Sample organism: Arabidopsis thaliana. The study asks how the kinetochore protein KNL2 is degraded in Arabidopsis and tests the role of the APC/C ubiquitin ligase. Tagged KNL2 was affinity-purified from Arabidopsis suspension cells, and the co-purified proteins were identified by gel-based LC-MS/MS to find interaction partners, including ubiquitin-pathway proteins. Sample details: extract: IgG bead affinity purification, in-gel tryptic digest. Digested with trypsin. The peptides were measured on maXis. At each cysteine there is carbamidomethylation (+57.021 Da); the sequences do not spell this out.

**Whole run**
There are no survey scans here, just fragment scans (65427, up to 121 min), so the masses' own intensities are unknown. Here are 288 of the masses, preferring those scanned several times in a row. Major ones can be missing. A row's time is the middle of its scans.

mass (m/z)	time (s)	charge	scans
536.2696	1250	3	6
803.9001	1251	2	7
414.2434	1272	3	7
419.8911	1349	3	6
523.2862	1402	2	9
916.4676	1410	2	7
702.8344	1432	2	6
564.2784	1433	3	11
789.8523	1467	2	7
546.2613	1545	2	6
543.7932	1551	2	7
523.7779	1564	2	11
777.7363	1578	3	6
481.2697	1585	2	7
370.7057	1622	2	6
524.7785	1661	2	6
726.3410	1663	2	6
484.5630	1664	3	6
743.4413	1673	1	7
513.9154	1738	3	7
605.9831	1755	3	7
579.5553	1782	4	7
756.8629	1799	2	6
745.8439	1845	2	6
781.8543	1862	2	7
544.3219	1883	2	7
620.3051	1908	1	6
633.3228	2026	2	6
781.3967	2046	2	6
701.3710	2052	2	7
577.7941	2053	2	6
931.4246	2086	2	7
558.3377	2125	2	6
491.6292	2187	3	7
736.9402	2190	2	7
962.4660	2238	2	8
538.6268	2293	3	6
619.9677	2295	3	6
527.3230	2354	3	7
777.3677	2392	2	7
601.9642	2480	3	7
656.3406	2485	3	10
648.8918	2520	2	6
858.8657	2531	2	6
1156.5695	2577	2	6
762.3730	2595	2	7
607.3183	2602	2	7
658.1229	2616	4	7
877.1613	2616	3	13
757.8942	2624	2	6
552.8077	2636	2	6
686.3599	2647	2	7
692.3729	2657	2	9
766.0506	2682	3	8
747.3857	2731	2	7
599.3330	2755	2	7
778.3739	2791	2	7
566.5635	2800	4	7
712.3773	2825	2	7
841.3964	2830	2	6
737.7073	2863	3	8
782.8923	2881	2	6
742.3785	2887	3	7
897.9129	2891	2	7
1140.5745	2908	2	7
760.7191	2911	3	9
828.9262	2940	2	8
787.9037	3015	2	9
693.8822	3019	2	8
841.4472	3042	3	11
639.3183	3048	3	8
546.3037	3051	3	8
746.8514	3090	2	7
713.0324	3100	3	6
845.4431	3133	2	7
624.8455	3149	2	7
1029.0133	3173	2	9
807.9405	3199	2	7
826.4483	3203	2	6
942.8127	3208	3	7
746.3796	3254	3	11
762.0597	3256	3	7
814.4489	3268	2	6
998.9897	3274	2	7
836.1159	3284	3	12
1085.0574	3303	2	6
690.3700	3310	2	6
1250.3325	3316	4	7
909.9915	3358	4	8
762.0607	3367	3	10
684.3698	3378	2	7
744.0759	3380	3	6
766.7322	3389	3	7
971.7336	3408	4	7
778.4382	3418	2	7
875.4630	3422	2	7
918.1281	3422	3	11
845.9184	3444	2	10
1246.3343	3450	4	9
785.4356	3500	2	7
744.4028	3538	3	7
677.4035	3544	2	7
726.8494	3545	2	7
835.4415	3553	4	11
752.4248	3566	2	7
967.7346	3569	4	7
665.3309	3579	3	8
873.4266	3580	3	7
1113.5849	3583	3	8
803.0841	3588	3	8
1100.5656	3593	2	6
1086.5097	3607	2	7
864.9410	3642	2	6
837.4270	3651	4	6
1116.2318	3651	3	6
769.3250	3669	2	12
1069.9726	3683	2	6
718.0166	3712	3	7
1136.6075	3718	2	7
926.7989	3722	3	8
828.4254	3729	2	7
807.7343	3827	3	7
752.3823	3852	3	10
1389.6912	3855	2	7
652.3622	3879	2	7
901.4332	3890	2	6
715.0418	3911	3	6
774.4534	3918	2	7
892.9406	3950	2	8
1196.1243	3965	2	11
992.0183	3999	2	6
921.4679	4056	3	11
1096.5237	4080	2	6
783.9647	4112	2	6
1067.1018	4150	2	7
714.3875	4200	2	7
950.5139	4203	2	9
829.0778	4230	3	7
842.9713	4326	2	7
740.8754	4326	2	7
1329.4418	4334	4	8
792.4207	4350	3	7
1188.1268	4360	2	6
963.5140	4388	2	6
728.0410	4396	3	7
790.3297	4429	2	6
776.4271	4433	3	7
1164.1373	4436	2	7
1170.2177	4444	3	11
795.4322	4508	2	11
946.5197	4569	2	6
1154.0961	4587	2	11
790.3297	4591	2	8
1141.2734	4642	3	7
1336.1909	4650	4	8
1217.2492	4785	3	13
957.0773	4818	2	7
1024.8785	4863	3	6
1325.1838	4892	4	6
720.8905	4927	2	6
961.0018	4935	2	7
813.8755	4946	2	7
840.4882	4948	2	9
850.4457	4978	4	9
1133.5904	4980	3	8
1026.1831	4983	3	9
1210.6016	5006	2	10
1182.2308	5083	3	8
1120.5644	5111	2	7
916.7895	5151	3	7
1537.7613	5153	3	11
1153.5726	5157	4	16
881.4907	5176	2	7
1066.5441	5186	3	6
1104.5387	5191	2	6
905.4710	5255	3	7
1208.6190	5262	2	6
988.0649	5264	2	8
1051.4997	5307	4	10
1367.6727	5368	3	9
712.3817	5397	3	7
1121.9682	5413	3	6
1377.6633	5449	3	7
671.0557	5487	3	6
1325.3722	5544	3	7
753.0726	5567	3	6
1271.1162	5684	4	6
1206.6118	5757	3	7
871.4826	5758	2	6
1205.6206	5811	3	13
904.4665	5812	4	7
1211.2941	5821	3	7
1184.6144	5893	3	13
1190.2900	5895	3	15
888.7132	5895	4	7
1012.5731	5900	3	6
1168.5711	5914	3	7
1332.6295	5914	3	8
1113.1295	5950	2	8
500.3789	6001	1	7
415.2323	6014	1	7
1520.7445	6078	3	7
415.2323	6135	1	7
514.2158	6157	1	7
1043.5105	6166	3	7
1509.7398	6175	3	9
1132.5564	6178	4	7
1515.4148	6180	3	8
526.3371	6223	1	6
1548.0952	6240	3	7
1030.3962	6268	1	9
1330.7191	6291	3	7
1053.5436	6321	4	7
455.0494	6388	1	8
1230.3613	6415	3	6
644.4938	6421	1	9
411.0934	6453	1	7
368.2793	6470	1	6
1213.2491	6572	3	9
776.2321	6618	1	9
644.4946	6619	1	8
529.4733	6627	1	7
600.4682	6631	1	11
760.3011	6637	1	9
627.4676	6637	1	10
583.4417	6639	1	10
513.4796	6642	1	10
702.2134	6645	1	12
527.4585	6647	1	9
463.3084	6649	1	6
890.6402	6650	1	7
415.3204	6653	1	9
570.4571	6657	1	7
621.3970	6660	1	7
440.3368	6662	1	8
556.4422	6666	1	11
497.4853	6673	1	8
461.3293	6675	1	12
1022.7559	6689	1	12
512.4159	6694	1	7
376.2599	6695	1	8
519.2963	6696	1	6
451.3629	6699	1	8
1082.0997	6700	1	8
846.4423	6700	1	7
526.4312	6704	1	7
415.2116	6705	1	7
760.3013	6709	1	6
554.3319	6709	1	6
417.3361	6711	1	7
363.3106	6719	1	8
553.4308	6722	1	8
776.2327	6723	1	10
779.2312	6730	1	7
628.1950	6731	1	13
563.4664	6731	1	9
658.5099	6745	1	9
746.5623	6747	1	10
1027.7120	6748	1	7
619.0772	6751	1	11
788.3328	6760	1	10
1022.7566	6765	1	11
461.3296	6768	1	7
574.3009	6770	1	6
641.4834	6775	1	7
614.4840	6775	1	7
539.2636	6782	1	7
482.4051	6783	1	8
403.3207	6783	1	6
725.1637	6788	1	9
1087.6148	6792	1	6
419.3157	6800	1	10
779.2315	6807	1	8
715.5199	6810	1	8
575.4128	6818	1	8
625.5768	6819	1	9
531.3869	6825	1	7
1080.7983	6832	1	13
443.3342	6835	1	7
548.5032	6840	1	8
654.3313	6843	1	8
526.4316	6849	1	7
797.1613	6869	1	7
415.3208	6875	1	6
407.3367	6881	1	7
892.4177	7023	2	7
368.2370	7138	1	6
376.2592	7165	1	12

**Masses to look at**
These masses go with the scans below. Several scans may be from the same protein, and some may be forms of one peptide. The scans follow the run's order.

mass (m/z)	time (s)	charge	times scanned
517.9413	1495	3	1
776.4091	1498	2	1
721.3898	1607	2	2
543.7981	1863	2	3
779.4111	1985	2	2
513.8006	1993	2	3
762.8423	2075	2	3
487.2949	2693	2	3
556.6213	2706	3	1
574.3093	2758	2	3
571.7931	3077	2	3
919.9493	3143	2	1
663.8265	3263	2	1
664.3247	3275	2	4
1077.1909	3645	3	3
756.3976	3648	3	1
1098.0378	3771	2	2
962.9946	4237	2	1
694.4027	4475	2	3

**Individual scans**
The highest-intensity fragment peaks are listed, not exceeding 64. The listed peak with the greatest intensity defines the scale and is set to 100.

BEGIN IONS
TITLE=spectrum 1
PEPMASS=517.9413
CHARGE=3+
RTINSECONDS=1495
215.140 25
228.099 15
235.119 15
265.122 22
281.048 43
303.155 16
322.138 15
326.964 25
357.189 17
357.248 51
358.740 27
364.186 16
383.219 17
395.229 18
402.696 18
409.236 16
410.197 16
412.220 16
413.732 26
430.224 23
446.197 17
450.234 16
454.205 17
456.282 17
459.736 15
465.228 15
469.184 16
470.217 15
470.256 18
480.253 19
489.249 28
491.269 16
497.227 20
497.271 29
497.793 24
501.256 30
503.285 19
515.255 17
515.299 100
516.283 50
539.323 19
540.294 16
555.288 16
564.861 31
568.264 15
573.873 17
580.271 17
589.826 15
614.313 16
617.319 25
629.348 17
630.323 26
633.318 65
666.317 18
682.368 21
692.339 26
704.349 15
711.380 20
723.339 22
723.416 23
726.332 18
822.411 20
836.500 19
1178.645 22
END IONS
Candidate: STGQVDQLTHQPIK
Estimated confidence: 90%
Runners-up: none in contention
From: DNA-directed RNA polymerase I subunit 2 (NRPA2, F4I366)
Peak identities:
- y3, 357.248
- y6, 723.416
- y10, 1178.645
- y12++, 682.368
- y7, 836.500
- y9++, 540.294
- b3-H2O, 228.099
- y10++, 589.826

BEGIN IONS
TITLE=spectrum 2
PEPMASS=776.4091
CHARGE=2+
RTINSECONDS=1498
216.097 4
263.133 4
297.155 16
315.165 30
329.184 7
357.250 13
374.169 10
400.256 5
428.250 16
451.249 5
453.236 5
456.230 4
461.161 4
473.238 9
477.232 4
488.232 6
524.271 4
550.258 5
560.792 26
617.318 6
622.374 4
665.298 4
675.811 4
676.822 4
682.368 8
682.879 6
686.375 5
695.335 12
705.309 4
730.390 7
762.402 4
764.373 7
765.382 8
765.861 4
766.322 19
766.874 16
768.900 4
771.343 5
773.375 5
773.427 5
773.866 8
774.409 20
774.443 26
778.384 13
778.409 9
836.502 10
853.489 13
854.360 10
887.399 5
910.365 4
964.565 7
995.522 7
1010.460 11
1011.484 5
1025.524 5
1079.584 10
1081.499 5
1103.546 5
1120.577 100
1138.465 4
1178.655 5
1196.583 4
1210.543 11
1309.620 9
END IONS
Same neutral mass as scan 1, at another charge and at about the same time. Shared peaks include that scan's y3, y7, y10 and y12++.
Candidate: STGQVDQLTHQPIK
Estimated confidence: 90%
Runners-up: none in contention
From: DNA-directed RNA polymerase I subunit 2 (NRPA2, F4I366)
Peak identities:
- y3, 357.250
- b4, 374.169
- y7, 836.502
- y9, 1079.584
- b5, 473.238
- y12++, 682.368
- y8, 964.565
- y10, 1178.655
- y5, 622.374

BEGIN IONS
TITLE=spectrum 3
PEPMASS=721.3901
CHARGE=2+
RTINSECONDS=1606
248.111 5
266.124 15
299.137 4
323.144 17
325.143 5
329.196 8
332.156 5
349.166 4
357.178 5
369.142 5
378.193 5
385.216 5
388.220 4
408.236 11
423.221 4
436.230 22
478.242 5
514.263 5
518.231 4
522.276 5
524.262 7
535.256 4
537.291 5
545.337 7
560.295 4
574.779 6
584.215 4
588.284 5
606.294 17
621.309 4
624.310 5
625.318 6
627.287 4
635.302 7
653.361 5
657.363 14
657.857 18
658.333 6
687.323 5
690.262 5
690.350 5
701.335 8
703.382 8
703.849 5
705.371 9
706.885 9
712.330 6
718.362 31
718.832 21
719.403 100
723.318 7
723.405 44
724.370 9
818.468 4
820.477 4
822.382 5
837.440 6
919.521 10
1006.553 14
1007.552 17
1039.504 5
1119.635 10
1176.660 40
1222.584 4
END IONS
Candidate: GAHGISTVSSLSVAR
Estimated confidence: 99%
Runners-up: none in contention
From: Transducin family protein / WD-40 repeat family protein (C24_LOCUS16843, A0A5S9XQU8)
Peak identities:
- y7, 719.403
- y12, 1176.660
- b5, 436.230
- b4, 323.144
- y10 13C, 1007.552
- b7-H2O, 606.294
- b3, 266.124
- y10, 1006.553
- y13++, 657.363
- a5, 408.236
- y11, 1119.635
- y9, 919.521
- b8-H2O, 705.371
- y5, 545.337
- b3-H2O, 248.111
- b7, 624.310
- y8, 818.468

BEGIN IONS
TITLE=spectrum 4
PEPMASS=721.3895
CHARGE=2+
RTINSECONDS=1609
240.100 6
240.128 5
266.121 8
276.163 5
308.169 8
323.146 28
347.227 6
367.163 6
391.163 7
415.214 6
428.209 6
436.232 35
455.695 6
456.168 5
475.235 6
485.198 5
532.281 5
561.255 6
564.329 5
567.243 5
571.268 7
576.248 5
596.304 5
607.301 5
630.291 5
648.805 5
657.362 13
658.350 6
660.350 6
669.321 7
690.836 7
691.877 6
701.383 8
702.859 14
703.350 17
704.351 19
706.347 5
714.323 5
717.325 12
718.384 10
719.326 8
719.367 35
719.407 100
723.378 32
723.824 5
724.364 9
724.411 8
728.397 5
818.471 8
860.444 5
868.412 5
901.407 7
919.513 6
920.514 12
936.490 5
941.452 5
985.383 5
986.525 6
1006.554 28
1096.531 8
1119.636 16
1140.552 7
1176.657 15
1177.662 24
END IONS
Same precursor as scan 3 and at about the same time. Shared peaks include that scan's b5, y7, y8, y9, y10, y11, y12 and y13++.
Candidate: GAHGISTVSSLSVAR
Estimated confidence: 99%
Runners-up: none in contention
From: Transducin family protein / WD-40 repeat family protein (C24_LOCUS16843, A0A5S9XQU8)
Peak identities:
- y7, 719.407
- b5, 436.232
- b8, 723.378
- b4, 323.146
- y10, 1006.554
- y11, 1119.636
- y12, 1176.657
- y13++, 657.362
- int. HGI, 308.169
- b3, 266.121
- y8, 818.471
- y9, 919.513

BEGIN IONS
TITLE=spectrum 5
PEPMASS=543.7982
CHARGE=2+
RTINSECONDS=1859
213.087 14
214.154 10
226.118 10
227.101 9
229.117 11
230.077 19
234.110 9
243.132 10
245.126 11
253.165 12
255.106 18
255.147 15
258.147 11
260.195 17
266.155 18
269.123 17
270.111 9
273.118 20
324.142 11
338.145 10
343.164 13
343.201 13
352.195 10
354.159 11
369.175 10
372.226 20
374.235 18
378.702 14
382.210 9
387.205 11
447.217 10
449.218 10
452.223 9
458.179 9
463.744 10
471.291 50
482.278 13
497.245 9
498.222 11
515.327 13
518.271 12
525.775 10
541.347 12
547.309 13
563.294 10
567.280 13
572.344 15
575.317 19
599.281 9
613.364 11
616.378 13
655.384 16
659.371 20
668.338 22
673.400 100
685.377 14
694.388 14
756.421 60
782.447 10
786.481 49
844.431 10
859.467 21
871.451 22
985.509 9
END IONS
Candidate: GDGAIGTQLVR
Estimated confidence: 99%
Runners-up: none in contention
From: DNA-directed RNA polymerase I subunit 2 (NRPA2, F4I366)
Peak identities:
- y6, 673.400
- y7, 786.481
- b3, 230.077
- y6-H2O, 655.384
- y5, 616.378
- y4, 515.327

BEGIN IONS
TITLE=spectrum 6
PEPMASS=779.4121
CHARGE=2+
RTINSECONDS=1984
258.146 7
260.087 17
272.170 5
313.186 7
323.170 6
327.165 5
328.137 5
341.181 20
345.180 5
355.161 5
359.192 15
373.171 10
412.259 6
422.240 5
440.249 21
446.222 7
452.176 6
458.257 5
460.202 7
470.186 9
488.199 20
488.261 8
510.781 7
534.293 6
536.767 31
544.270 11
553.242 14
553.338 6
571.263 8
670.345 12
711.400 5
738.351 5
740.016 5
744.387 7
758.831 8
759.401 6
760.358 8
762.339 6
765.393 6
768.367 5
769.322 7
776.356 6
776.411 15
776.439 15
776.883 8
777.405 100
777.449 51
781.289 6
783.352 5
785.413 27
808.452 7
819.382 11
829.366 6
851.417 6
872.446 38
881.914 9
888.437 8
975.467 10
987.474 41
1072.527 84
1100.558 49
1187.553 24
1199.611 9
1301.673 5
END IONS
Candidate: SVATVLDSPAQSTGPK
Estimated confidence: 90%
Runners-up: none in contention
From: DNA mismatch repair protein PMS1 (PMS1, Q941I6)
Peak identities:
- y11, 1100.558
- y10, 987.474
- y9, 872.446
- y8, 785.413
- b5-H2O, 440.249
- b4-H2O, 341.181
- b4, 359.192
- y7-H2O, 670.345
- y12, 1199.611
- b3, 258.146
- b6-H2O, 553.338
- b5, 458.257

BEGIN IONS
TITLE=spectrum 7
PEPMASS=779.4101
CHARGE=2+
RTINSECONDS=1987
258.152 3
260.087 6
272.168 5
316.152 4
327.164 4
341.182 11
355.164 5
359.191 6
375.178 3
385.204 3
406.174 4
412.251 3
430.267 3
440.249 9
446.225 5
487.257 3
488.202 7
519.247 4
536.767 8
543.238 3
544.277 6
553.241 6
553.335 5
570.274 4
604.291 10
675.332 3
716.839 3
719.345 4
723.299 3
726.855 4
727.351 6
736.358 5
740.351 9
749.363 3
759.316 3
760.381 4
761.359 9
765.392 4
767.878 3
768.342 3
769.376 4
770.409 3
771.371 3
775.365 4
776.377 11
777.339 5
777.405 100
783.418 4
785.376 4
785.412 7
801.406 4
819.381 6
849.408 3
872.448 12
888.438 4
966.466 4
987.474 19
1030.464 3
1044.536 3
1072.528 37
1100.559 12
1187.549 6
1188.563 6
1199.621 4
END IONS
Same precursor as scan 6 and at about the same time. Shared peaks include that scan's b4, y8, y9, y10, y11 and y12.
Candidate: SVATVLDSPAQSTGPK
Estimated confidence: 90%
Runners-up: none in contention
From: DNA mismatch repair protein PMS1 (PMS1, Q941I6)
Peak identities:
- y10, 987.474
- y11, 1100.559
- y9, 872.448
- b4-H2O, 341.182
- b5-H2O, 440.249
- y8, 785.412
- b4, 359.191
- b6-H2O, 553.335
- y12, 1199.621
- y4-NH3, 385.204
- precursor-H2O++, 770.409

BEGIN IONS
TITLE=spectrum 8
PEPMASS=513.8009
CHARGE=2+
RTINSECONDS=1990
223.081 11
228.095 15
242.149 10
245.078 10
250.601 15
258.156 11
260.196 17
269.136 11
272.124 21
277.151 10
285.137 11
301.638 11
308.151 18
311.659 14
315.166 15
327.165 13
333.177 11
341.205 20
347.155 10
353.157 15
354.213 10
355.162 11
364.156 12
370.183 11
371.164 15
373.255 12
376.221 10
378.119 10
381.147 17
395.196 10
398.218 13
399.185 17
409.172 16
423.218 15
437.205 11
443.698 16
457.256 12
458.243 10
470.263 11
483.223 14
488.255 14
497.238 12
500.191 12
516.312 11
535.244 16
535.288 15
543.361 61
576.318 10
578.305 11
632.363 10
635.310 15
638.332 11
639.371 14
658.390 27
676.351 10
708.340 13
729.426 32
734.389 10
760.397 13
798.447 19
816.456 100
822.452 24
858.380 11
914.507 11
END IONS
Candidate: LPSADAVVVR
Estimated confidence: 99%
Runners-up: none in contention
From: Probable mitochondrial saccharopine dehydrogenase-like oxidoreductase At5g39410 (At5g39410, Q8LGI2)
Peak identities:
- y8, 816.456
- y5, 543.361
- y7, 729.426
- y6, 658.390
- y8-H2O, 798.447
- y3, 373.255
- y9++, 457.256

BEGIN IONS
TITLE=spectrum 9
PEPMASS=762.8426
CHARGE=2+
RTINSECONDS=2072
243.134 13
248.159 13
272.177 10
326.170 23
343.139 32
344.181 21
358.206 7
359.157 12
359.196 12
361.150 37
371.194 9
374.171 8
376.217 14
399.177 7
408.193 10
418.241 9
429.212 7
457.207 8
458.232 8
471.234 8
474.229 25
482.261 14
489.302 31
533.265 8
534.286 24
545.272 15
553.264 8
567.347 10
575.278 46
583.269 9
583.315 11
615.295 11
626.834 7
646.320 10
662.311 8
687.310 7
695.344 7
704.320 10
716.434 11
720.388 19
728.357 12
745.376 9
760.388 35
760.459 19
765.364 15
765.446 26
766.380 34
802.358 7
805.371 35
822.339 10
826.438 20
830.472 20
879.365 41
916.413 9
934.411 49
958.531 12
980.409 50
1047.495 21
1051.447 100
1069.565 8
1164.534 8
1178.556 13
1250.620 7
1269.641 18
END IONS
Candidate: SSWIATGCEDGSVR
Estimated confidence: 99%
Runners-up: none in contention
From: Transducin family protein / WD-40 repeat family protein (C24_LOCUS16843, A0A5S9XQU8)
Peak identities:
- y10, 1051.447
- y9, 980.409
- y8, 879.365
- b3, 361.150
- b3-H2O, 343.139
- b4, 474.229
- b5, 545.272
- int. DGSV, 359.157
- b6, 646.320
- y7, 822.339
- y4, 418.241
- y11, 1164.534
- y5, 533.265
- y6, 662.311

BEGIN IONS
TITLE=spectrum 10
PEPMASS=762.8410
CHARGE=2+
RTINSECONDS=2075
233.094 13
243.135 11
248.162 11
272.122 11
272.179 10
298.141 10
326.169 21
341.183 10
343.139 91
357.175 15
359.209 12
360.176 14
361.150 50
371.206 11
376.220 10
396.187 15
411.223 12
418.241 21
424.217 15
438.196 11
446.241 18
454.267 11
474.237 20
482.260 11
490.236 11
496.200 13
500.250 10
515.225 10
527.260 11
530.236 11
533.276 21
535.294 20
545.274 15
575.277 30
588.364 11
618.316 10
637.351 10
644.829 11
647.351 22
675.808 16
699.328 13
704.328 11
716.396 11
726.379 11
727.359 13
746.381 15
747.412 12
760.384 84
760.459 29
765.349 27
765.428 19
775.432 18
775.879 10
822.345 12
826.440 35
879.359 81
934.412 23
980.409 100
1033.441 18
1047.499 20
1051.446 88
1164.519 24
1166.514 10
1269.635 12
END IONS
Same precursor as scan 9 and at about the same time. Recurring here: that scan's b5, y4, y5, y7, y8, y9, y10 and y11.
Candidate: SSWIATGCEDGSVR
Estimated confidence: 99%
Runners-up: none in contention
From: Transducin family protein / WD-40 repeat family protein (C24_LOCUS16843, A0A5S9XQU8)
Peak identities:
- y9, 980.409
- b3-H2O, 343.139
- y10, 1051.446
- y8, 879.359
- b3, 361.150
- y11, 1164.519
- y4, 418.241
- y5, 533.276
- b4, 474.237
- y10-H2O, 1033.441
- a4, 446.241
- y12++, 675.808
- b5, 545.274
- y7, 822.345
- int. WIA, 371.206
- b5-H2O, 527.260

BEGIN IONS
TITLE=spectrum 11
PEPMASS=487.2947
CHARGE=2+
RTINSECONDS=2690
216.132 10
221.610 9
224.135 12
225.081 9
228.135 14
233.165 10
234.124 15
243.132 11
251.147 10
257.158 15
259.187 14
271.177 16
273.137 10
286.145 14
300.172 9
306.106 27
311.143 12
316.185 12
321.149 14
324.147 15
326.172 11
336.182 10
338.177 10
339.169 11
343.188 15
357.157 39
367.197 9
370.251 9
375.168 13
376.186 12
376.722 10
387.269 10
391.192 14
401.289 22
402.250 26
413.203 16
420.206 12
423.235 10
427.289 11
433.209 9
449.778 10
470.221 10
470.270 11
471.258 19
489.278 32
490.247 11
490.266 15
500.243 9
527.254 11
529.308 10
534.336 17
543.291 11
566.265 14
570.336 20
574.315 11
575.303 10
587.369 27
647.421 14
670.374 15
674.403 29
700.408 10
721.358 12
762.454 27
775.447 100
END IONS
Candidate: VVTSWLLR
Estimated confidence: 85%
Runners-up: none in contention
From: Transducin family protein / WD-40 repeat family protein (C24_LOCUS16843, A0A5S9XQU8)
Peak identities:
- y6, 775.447
- int. TSW-H2O, 357.157
- y5, 674.403
- y4, 587.369
- y3, 401.289
- y4-NH3, 570.336
- y2-NH3, 271.177
- int. TSW, 375.168

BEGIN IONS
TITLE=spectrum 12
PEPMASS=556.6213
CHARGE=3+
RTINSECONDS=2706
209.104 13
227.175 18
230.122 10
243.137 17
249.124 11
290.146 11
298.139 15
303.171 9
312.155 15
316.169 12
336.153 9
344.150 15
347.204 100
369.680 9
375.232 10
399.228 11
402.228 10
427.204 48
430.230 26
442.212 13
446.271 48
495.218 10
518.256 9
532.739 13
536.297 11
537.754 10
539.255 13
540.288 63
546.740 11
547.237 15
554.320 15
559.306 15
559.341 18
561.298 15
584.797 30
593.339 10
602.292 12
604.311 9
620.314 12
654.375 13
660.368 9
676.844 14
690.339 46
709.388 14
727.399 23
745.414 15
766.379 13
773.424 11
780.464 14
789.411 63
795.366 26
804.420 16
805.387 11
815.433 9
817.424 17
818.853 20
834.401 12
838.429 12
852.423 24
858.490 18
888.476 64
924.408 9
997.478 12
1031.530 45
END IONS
Candidate: DSLLAHGASYLLHDR
Estimated confidence: 99%
Runners-up: none in contention
From: DNA-directed RNA polymerase I subunit 2 (NRPA2, F4I366)
Peak identities:
- y4, 540.288
- y3, 427.204
- y9, 1031.530
- y10++, 584.797
- b9, 852.423
- b3-H2O, 298.139
- b9-H2O, 834.401
- b10-H2O, 997.478
- y11++, 620.314
- y2, 290.146

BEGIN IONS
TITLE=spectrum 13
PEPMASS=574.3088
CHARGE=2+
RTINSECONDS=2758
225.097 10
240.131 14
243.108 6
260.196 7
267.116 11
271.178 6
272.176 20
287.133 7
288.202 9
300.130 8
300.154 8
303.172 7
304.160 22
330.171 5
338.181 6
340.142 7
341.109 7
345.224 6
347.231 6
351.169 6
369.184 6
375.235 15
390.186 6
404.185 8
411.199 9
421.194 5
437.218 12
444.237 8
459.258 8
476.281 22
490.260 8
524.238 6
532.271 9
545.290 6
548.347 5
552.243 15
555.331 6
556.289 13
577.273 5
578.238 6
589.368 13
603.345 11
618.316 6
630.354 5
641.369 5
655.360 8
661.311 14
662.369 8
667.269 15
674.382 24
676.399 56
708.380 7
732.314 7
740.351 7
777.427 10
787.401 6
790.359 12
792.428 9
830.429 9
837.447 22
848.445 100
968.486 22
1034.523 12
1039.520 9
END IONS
Candidate: LWGDSISTLR
Estimated confidence: 99%
Runners-up: none in contention
From: Transducin family protein / WD-40 repeat family protein (C24_LOCUS16843, A0A5S9XQU8)
Peak identities:
- y8, 848.445
- y6, 676.399
- y4, 476.281
- a2, 272.176
- y5, 589.368
- y9, 1034.523
- y8-H2O, 830.429
- y2, 288.202
- y4-NH3, 459.258
- y2-NH3, 271.178

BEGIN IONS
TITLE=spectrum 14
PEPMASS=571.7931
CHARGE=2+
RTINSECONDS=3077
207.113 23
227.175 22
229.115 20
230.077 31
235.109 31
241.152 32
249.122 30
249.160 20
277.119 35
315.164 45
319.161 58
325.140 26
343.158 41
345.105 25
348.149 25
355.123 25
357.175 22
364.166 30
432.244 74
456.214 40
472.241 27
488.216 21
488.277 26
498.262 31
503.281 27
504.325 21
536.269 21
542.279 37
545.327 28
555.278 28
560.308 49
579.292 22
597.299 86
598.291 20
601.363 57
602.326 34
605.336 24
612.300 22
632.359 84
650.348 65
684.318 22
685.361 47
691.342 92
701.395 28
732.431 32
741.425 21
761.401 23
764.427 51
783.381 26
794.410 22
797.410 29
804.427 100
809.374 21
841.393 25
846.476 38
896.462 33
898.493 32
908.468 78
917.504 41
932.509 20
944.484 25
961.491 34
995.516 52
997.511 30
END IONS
Candidate: FSFESLADVK
Estimated confidence: 90%
Runners-up: none in contention
From: DNA-directed RNA polymerase I subunit 2 (NRPA2, F4I366)
Peak identities:
- y6, 632.359
- y8, 908.468
- y4, 432.244
- b2, 235.109
- b3-H2O, 364.166
- y5, 545.327
- y7, 761.401
- a2, 207.113

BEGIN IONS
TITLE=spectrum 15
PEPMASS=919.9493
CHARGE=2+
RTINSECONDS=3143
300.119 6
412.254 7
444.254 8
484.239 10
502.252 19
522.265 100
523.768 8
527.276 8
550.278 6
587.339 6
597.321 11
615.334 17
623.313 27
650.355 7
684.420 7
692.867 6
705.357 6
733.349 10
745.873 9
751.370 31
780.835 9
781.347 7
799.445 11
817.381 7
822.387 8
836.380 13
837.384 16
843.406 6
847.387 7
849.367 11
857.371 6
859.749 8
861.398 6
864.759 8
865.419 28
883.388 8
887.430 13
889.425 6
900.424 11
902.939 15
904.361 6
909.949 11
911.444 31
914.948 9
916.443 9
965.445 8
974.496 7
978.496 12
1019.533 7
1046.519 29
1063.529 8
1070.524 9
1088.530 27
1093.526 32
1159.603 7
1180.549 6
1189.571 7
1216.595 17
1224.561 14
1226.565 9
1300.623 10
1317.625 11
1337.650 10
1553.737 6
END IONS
Candidate: ATISEIMDLNQTPSYR
Estimated confidence: 99%
Runners-up: none in contention
From: Transducin family protein / WD-40 repeat family protein (C24_LOCUS16843, A0A5S9XQU8)
Peak identities:
- y4, 522.265
- y9, 1093.526
- precursor-NH3++, 911.444
- y6, 751.370
- y7, 865.419
- b10, 1088.530
- y5, 623.313
- b5, 502.252
- b6, 615.334
- b11, 1216.595
- y10, 1224.561
- y8, 978.496
- b12, 1317.625
- b6-H2O, 597.321
- b12-NH3, 1300.623
- b5-H2O, 484.239
- y6-H2O, 733.349
- y11, 1337.650
- b10-H2O, 1070.524
- b9, 974.496
- a6, 587.339
- b8-H2O, 843.406
- b8, 861.398
- y13, 1553.737

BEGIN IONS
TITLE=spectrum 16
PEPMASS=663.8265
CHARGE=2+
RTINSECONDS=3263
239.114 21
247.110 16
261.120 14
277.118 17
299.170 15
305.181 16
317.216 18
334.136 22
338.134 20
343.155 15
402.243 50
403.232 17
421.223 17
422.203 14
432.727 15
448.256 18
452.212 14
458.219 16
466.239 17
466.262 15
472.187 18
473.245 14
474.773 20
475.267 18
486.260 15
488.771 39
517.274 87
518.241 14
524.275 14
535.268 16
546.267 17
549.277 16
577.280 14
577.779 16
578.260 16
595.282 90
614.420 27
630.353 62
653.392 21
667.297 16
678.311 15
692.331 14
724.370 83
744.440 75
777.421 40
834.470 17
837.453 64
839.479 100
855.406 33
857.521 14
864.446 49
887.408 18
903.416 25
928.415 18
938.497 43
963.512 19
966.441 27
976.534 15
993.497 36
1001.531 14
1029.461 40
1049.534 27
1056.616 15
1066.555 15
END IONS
Candidate: EMQTLEFMGLK
Estimated confidence: 99%
Runners-up: none in contention
From: Transducin family protein / WD-40 repeat family protein (C24_LOCUS16843, A0A5S9XQU8)
Peak identities:
- y6, 724.370
- y7, 837.453
- y8, 938.497
- y9-NH3, 1049.534
- y3, 317.216
- y4, 448.256
- b4-H2O, 472.187
- y9, 1066.555

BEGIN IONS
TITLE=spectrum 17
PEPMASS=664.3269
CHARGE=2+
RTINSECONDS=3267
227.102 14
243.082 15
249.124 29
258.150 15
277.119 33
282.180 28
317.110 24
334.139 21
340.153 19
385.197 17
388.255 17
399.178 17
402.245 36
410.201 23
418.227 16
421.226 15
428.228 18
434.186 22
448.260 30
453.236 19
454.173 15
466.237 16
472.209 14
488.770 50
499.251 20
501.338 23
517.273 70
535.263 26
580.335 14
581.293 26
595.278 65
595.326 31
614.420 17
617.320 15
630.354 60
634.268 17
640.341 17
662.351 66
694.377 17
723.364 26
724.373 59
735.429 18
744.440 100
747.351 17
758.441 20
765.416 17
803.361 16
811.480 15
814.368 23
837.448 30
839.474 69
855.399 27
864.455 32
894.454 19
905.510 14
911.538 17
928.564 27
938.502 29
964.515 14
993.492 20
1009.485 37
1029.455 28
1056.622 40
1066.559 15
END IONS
Candidate: EMQTLEFMGLK with an M+1 precursor
Estimated confidence: 90%
Runners-up: none in contention
From: Transducin family protein / WD-40 repeat family protein (C24_LOCUS16843, A0A5S9XQU8)
Peak identities:
- y6, 724.373
- y5, 595.326
- y4, 448.260
- y7, 837.448
- y8, 938.502
- b2-H2O, 243.082
- y9, 1066.559

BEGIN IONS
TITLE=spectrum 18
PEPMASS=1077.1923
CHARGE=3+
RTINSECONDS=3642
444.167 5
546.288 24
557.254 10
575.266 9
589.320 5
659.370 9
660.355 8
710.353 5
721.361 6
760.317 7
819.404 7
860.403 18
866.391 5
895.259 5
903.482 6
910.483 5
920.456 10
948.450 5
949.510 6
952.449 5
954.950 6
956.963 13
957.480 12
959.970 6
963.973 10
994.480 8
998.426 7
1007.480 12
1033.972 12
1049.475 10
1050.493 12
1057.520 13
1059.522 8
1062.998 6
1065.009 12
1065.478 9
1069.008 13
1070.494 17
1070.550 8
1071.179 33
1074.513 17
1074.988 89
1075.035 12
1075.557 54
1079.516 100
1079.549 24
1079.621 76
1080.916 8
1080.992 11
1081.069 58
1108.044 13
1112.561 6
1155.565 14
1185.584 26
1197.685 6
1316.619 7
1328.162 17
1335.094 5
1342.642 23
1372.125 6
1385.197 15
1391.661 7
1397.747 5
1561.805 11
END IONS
Candidate: GSETSLDAVGVLNSPDKLEYFSTCLPNSTK
Estimated confidence: 90%
Runners-up: none in contention
From: Transducin family protein / WD-40 repeat family protein (C24_LOCUS16843, A0A5S9XQU8)
Peak identities:
- precursor-H2O+++, 1071.179
- y21++, 1185.584
- y5, 546.288
- b25++, 1342.642
- b9, 860.403
- y24++, 1328.162
- b22++, 1155.565
- b19++, 956.963
- y9, 1007.480
- b6-H2O, 557.254
- y8, 920.456
- y6, 659.370
- b6, 575.266
- y7, 819.404
- b5-H2O, 444.167
- b19-NH3++, 948.450

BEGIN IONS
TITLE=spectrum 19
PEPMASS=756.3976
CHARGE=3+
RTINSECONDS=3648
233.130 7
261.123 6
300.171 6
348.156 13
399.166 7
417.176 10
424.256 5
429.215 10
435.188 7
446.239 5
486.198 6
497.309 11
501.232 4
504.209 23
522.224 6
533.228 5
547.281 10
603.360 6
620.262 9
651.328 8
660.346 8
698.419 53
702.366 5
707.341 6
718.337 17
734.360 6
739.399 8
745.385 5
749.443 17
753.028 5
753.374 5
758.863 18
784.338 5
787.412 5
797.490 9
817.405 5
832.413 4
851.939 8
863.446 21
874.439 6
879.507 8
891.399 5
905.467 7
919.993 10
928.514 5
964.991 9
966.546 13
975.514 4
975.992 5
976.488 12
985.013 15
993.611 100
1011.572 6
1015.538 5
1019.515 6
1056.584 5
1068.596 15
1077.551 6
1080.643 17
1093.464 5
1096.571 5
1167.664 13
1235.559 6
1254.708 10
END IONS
Candidate: IWEIDSQEVVGPVLFGHSVR
Estimated confidence: 90%
Runners-up: none in contention
From: Transducin family protein / WD-40 repeat family protein (C24_LOCUS16843, A0A5S9XQU8)
Peak identities:
- y16++, 863.446
- y10, 1068.596
- y11, 1167.664
- y17++, 919.993
- b3, 429.215
- y9, 1011.572
- b2, 300.171
- y19++, 1077.551
- y6, 702.366
- y18-NH3++, 975.992
- y18-H2O++, 975.514

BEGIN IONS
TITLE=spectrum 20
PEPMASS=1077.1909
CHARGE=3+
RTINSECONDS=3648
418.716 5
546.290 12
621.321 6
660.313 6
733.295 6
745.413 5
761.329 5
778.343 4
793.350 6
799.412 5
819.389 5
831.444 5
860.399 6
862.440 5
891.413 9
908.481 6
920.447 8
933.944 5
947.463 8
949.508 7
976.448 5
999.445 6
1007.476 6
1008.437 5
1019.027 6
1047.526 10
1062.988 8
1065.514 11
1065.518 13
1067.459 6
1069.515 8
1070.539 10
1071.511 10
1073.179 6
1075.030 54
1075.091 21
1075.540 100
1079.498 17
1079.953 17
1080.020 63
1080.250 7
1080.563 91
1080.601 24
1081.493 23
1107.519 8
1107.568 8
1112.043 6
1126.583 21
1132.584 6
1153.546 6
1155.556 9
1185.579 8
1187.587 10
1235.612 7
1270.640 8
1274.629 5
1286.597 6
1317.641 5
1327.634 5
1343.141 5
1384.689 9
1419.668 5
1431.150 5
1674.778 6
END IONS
The same precursor as scan 18 and at about the same time. The peaks in common include scan 18's b9, b22++, y5, y7, y8, y9 and y21++.
Candidate: GSETSLDAVGVLNSPDKLEYFSTCLPNSTK
Estimated confidence: 90%
Runners-up: none in contention
From: Transducin family protein / WD-40 repeat family protein (C24_LOCUS16843, A0A5S9XQU8)
Peak identities:
- y5, 546.290
- precursor-NH3+++, 1071.511
- y25++, 1384.689
- b22++, 1155.556
- y21++, 1185.579
- y23++, 1270.640
- y8, 920.447
- b9, 860.399
- y9, 1007.476
- b21++, 1112.043
- b8, 761.329
- y7, 819.389

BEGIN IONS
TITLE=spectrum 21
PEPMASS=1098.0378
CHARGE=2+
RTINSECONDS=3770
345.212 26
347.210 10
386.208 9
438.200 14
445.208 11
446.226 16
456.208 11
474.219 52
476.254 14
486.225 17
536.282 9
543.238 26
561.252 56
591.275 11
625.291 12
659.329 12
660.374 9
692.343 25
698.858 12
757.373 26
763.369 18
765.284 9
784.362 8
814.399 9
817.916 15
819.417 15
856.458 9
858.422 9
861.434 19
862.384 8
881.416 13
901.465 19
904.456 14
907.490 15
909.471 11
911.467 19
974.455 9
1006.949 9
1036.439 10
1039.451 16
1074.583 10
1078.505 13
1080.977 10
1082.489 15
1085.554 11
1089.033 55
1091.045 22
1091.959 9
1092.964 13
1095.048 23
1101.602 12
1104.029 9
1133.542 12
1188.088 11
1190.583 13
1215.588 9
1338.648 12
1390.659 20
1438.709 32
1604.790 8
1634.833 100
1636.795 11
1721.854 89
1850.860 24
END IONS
Candidate: ASSEVSPVTFQWLATDMPTK
Estimated confidence: 99%
Runners-up: none in contention
From: Transducin family protein / WD-40 repeat family protein (C24_LOCUS16843, A0A5S9XQU8)
Peak identities:
- y14, 1634.833
- y15, 1721.854
- b6, 561.252
- precursor-H2O++, 1089.033
- b5, 474.219
- y12, 1438.709
- b8, 757.373
- b6-H2O, 543.238
- y3, 345.212
- b17, 1850.860
- y15++, 861.434
- y7, 763.369
- a5, 446.226
- y14++, 817.916
- y4, 476.254
- y10, 1190.583
- b11, 1133.542
- y5, 591.275
- b5-H2O, 456.208
- b9, 858.422
- b15, 1604.790

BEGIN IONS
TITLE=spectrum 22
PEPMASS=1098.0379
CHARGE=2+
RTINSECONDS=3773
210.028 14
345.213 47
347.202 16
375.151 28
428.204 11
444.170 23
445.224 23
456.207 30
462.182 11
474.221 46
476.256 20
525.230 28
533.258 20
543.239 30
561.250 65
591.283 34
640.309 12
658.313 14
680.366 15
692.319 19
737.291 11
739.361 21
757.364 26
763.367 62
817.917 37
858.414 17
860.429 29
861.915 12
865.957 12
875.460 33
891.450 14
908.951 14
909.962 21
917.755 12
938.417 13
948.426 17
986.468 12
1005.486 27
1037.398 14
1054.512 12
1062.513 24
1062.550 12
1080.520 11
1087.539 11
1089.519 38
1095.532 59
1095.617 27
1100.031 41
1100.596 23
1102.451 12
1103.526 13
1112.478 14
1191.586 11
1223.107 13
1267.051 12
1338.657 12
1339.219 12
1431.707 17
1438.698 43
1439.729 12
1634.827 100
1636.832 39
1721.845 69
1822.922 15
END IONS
Same precursor as scan 21 and at about the same time. Recurring here: that scan's y3, y4, y5, y7, y12, y14, y14++ and y15.
Candidate: ASSEVSPVTFQWLATDMPTK
Estimated confidence: 99%
Runners-up: none in contention
From: Transducin family protein / WD-40 repeat family protein (C24_LOCUS16843, A0A5S9XQU8)
Peak identities:
- y14, 1634.827
- y15, 1721.845
- b6, 561.250
- y7, 763.367
- y3, 345.213
- b5, 474.221
- y12, 1438.698
- precursor-NH3++, 1089.519
- y14++, 817.917
- y5, 591.283
- b5-H2O, 456.207
- b6-H2O, 543.239
- b4, 375.151
- b10, 1005.486
- b8, 757.364
- y9, 1062.513
- b8-H2O, 739.361
- y4, 476.256
- a6, 533.258
- y6, 692.319
- b9, 858.414
- b7, 658.313

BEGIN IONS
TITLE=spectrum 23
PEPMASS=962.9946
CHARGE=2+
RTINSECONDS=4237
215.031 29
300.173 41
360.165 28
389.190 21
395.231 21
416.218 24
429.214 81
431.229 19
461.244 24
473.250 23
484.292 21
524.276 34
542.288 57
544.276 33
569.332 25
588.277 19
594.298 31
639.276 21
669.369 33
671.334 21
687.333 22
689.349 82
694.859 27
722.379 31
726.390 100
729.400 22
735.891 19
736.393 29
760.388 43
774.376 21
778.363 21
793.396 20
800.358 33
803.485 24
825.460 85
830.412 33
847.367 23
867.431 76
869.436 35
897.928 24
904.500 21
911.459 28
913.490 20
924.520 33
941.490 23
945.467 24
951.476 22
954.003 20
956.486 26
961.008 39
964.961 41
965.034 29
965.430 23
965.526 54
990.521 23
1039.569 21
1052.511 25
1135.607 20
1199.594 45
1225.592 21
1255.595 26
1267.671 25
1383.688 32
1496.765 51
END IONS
Against scan 19, the neutral mass is about 342.20 Da lighter. Shared peaks include scan 19's b2 and b3. Shifted by that mass: scan 19's y6 to 360.165 (y3 here), y9 to 669.369 (y6 here), y10 to 726.390 (y7 here), y11 to 825.460 (y8 here).
Candidate: IWEIDSQEVVGPVLFGH
Estimated confidence: 99%
Runners-up: none in contention
From: Transducin family protein / WD-40 repeat family protein (C24_LOCUS16843, A0A5S9XQU8)
Peak identities:
- y7, 726.390
- y8, 825.460
- b3, 429.214
- b4, 542.288
- y14, 1496.765
- b10, 1199.594
- b2, 300.173
- y6, 669.369
- y9, 924.520
- y13, 1383.688
- y3, 360.165
- y16-NH3++, 897.928
- y4, 473.250

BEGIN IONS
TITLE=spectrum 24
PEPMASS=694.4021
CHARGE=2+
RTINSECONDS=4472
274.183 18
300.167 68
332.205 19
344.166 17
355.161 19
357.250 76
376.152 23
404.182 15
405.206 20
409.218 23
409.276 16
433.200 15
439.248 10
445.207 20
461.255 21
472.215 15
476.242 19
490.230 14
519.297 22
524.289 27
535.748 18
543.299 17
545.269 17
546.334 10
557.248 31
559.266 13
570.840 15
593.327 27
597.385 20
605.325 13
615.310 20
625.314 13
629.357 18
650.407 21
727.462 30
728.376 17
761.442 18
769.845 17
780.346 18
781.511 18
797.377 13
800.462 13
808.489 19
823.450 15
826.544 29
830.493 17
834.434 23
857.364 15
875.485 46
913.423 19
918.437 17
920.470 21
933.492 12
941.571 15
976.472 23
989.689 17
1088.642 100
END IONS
Candidate: LWFDVASLVPLK
Estimated confidence: 90%
Runners-up: none in contention
From: Transducin family protein / WD-40 repeat family protein (C24_LOCUS16843, A0A5S9XQU8)
Peak identities:
- y10, 1088.642
- y3, 357.250
- b2, 300.167
- y7, 727.462
- y8, 826.544
- y11-NH3++, 629.357
- y9, 941.571

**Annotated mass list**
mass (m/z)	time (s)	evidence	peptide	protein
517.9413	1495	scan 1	STGQVDQLTHQPIK	NRPA2
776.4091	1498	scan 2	STGQVDQLTHQPIK	NRPA2
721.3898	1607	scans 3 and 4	GAHGISTVSSLSVAR	Transducin family protein / WD-40 repeat family protein (A0A5S9XQU8)
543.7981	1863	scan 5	GDGAIGTQLVR	NRPA2
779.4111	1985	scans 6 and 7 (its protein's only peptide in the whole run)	SVATVLDSPAQSTGPK	PMS1 (rests on one peptide)
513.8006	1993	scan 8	LPSADAVVVR	At5g39410
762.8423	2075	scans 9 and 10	SSWIATGCEDGSVR	Transducin family protein / WD-40 repeat family protein (A0A5S9XQU8)
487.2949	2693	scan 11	VVTSWLLR	Transducin family protein / WD-40 repeat family protein (A0A5S9XQU8)
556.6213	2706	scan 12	DSLLAHGASYLLHDR	NRPA2
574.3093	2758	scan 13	LWGDSISTLR	Transducin family protein / WD-40 repeat family protein (A0A5S9XQU8)
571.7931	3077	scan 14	FSFESLADVK	NRPA2
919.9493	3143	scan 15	ATISEIMDLNQTPSYR	Transducin family protein / WD-40 repeat family protein (A0A5S9XQU8)
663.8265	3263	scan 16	EMQTLEFMGLK	Transducin family protein / WD-40 repeat family protein (A0A5S9XQU8)
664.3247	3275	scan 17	EMQTLEFMGLK with an M+1 precursor	Transducin family protein / WD-40 repeat family protein (A0A5S9XQU8)
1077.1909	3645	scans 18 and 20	GSETSLDAVGVLNSPDKLEYFSTCLPNSTK	Transducin family protein / WD-40 repeat family protein (A0A5S9XQU8)
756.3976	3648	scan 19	IWEIDSQEVVGPVLFGHSVR	Transducin family protein / WD-40 repeat family protein (A0A5S9XQU8)
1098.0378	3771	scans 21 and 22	ASSEVSPVTFQWLATDMPTK	Transducin family protein / WD-40 repeat family protein (A0A5S9XQU8)
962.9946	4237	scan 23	IWEIDSQEVVGPVLFGH	Transducin family protein / WD-40 repeat family protein (A0A5S9XQU8)
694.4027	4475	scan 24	LWFDVASLVPLK	Transducin family protein / WD-40 repeat family protein (A0A5S9XQU8)

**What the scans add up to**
- Scans 1, 2, 5, 12 and 14: 4 peptides of DNA-directed RNA polymerase I subunit 2 (NRPA2, F4I366). These scans cover residues 266-276, 408-417, 1041-1054 and 1070-1084 of its 1178 residues.
- Scans 3, 4, 9, 10, 11, 13, 15, 16, 17, 18, 19, 20, 21, 22, 23 and 24: 11 peptides of Transducin family protein / WD-40 repeat family protein (C24_LOCUS16843, A0A5S9XQU8). These scans cover residues 186-195, 261-280, 351-380, 600-614, 639-649, 782-795, 867-874, 894-913, 997-1008 and 1204-1219 of its 1308 residues.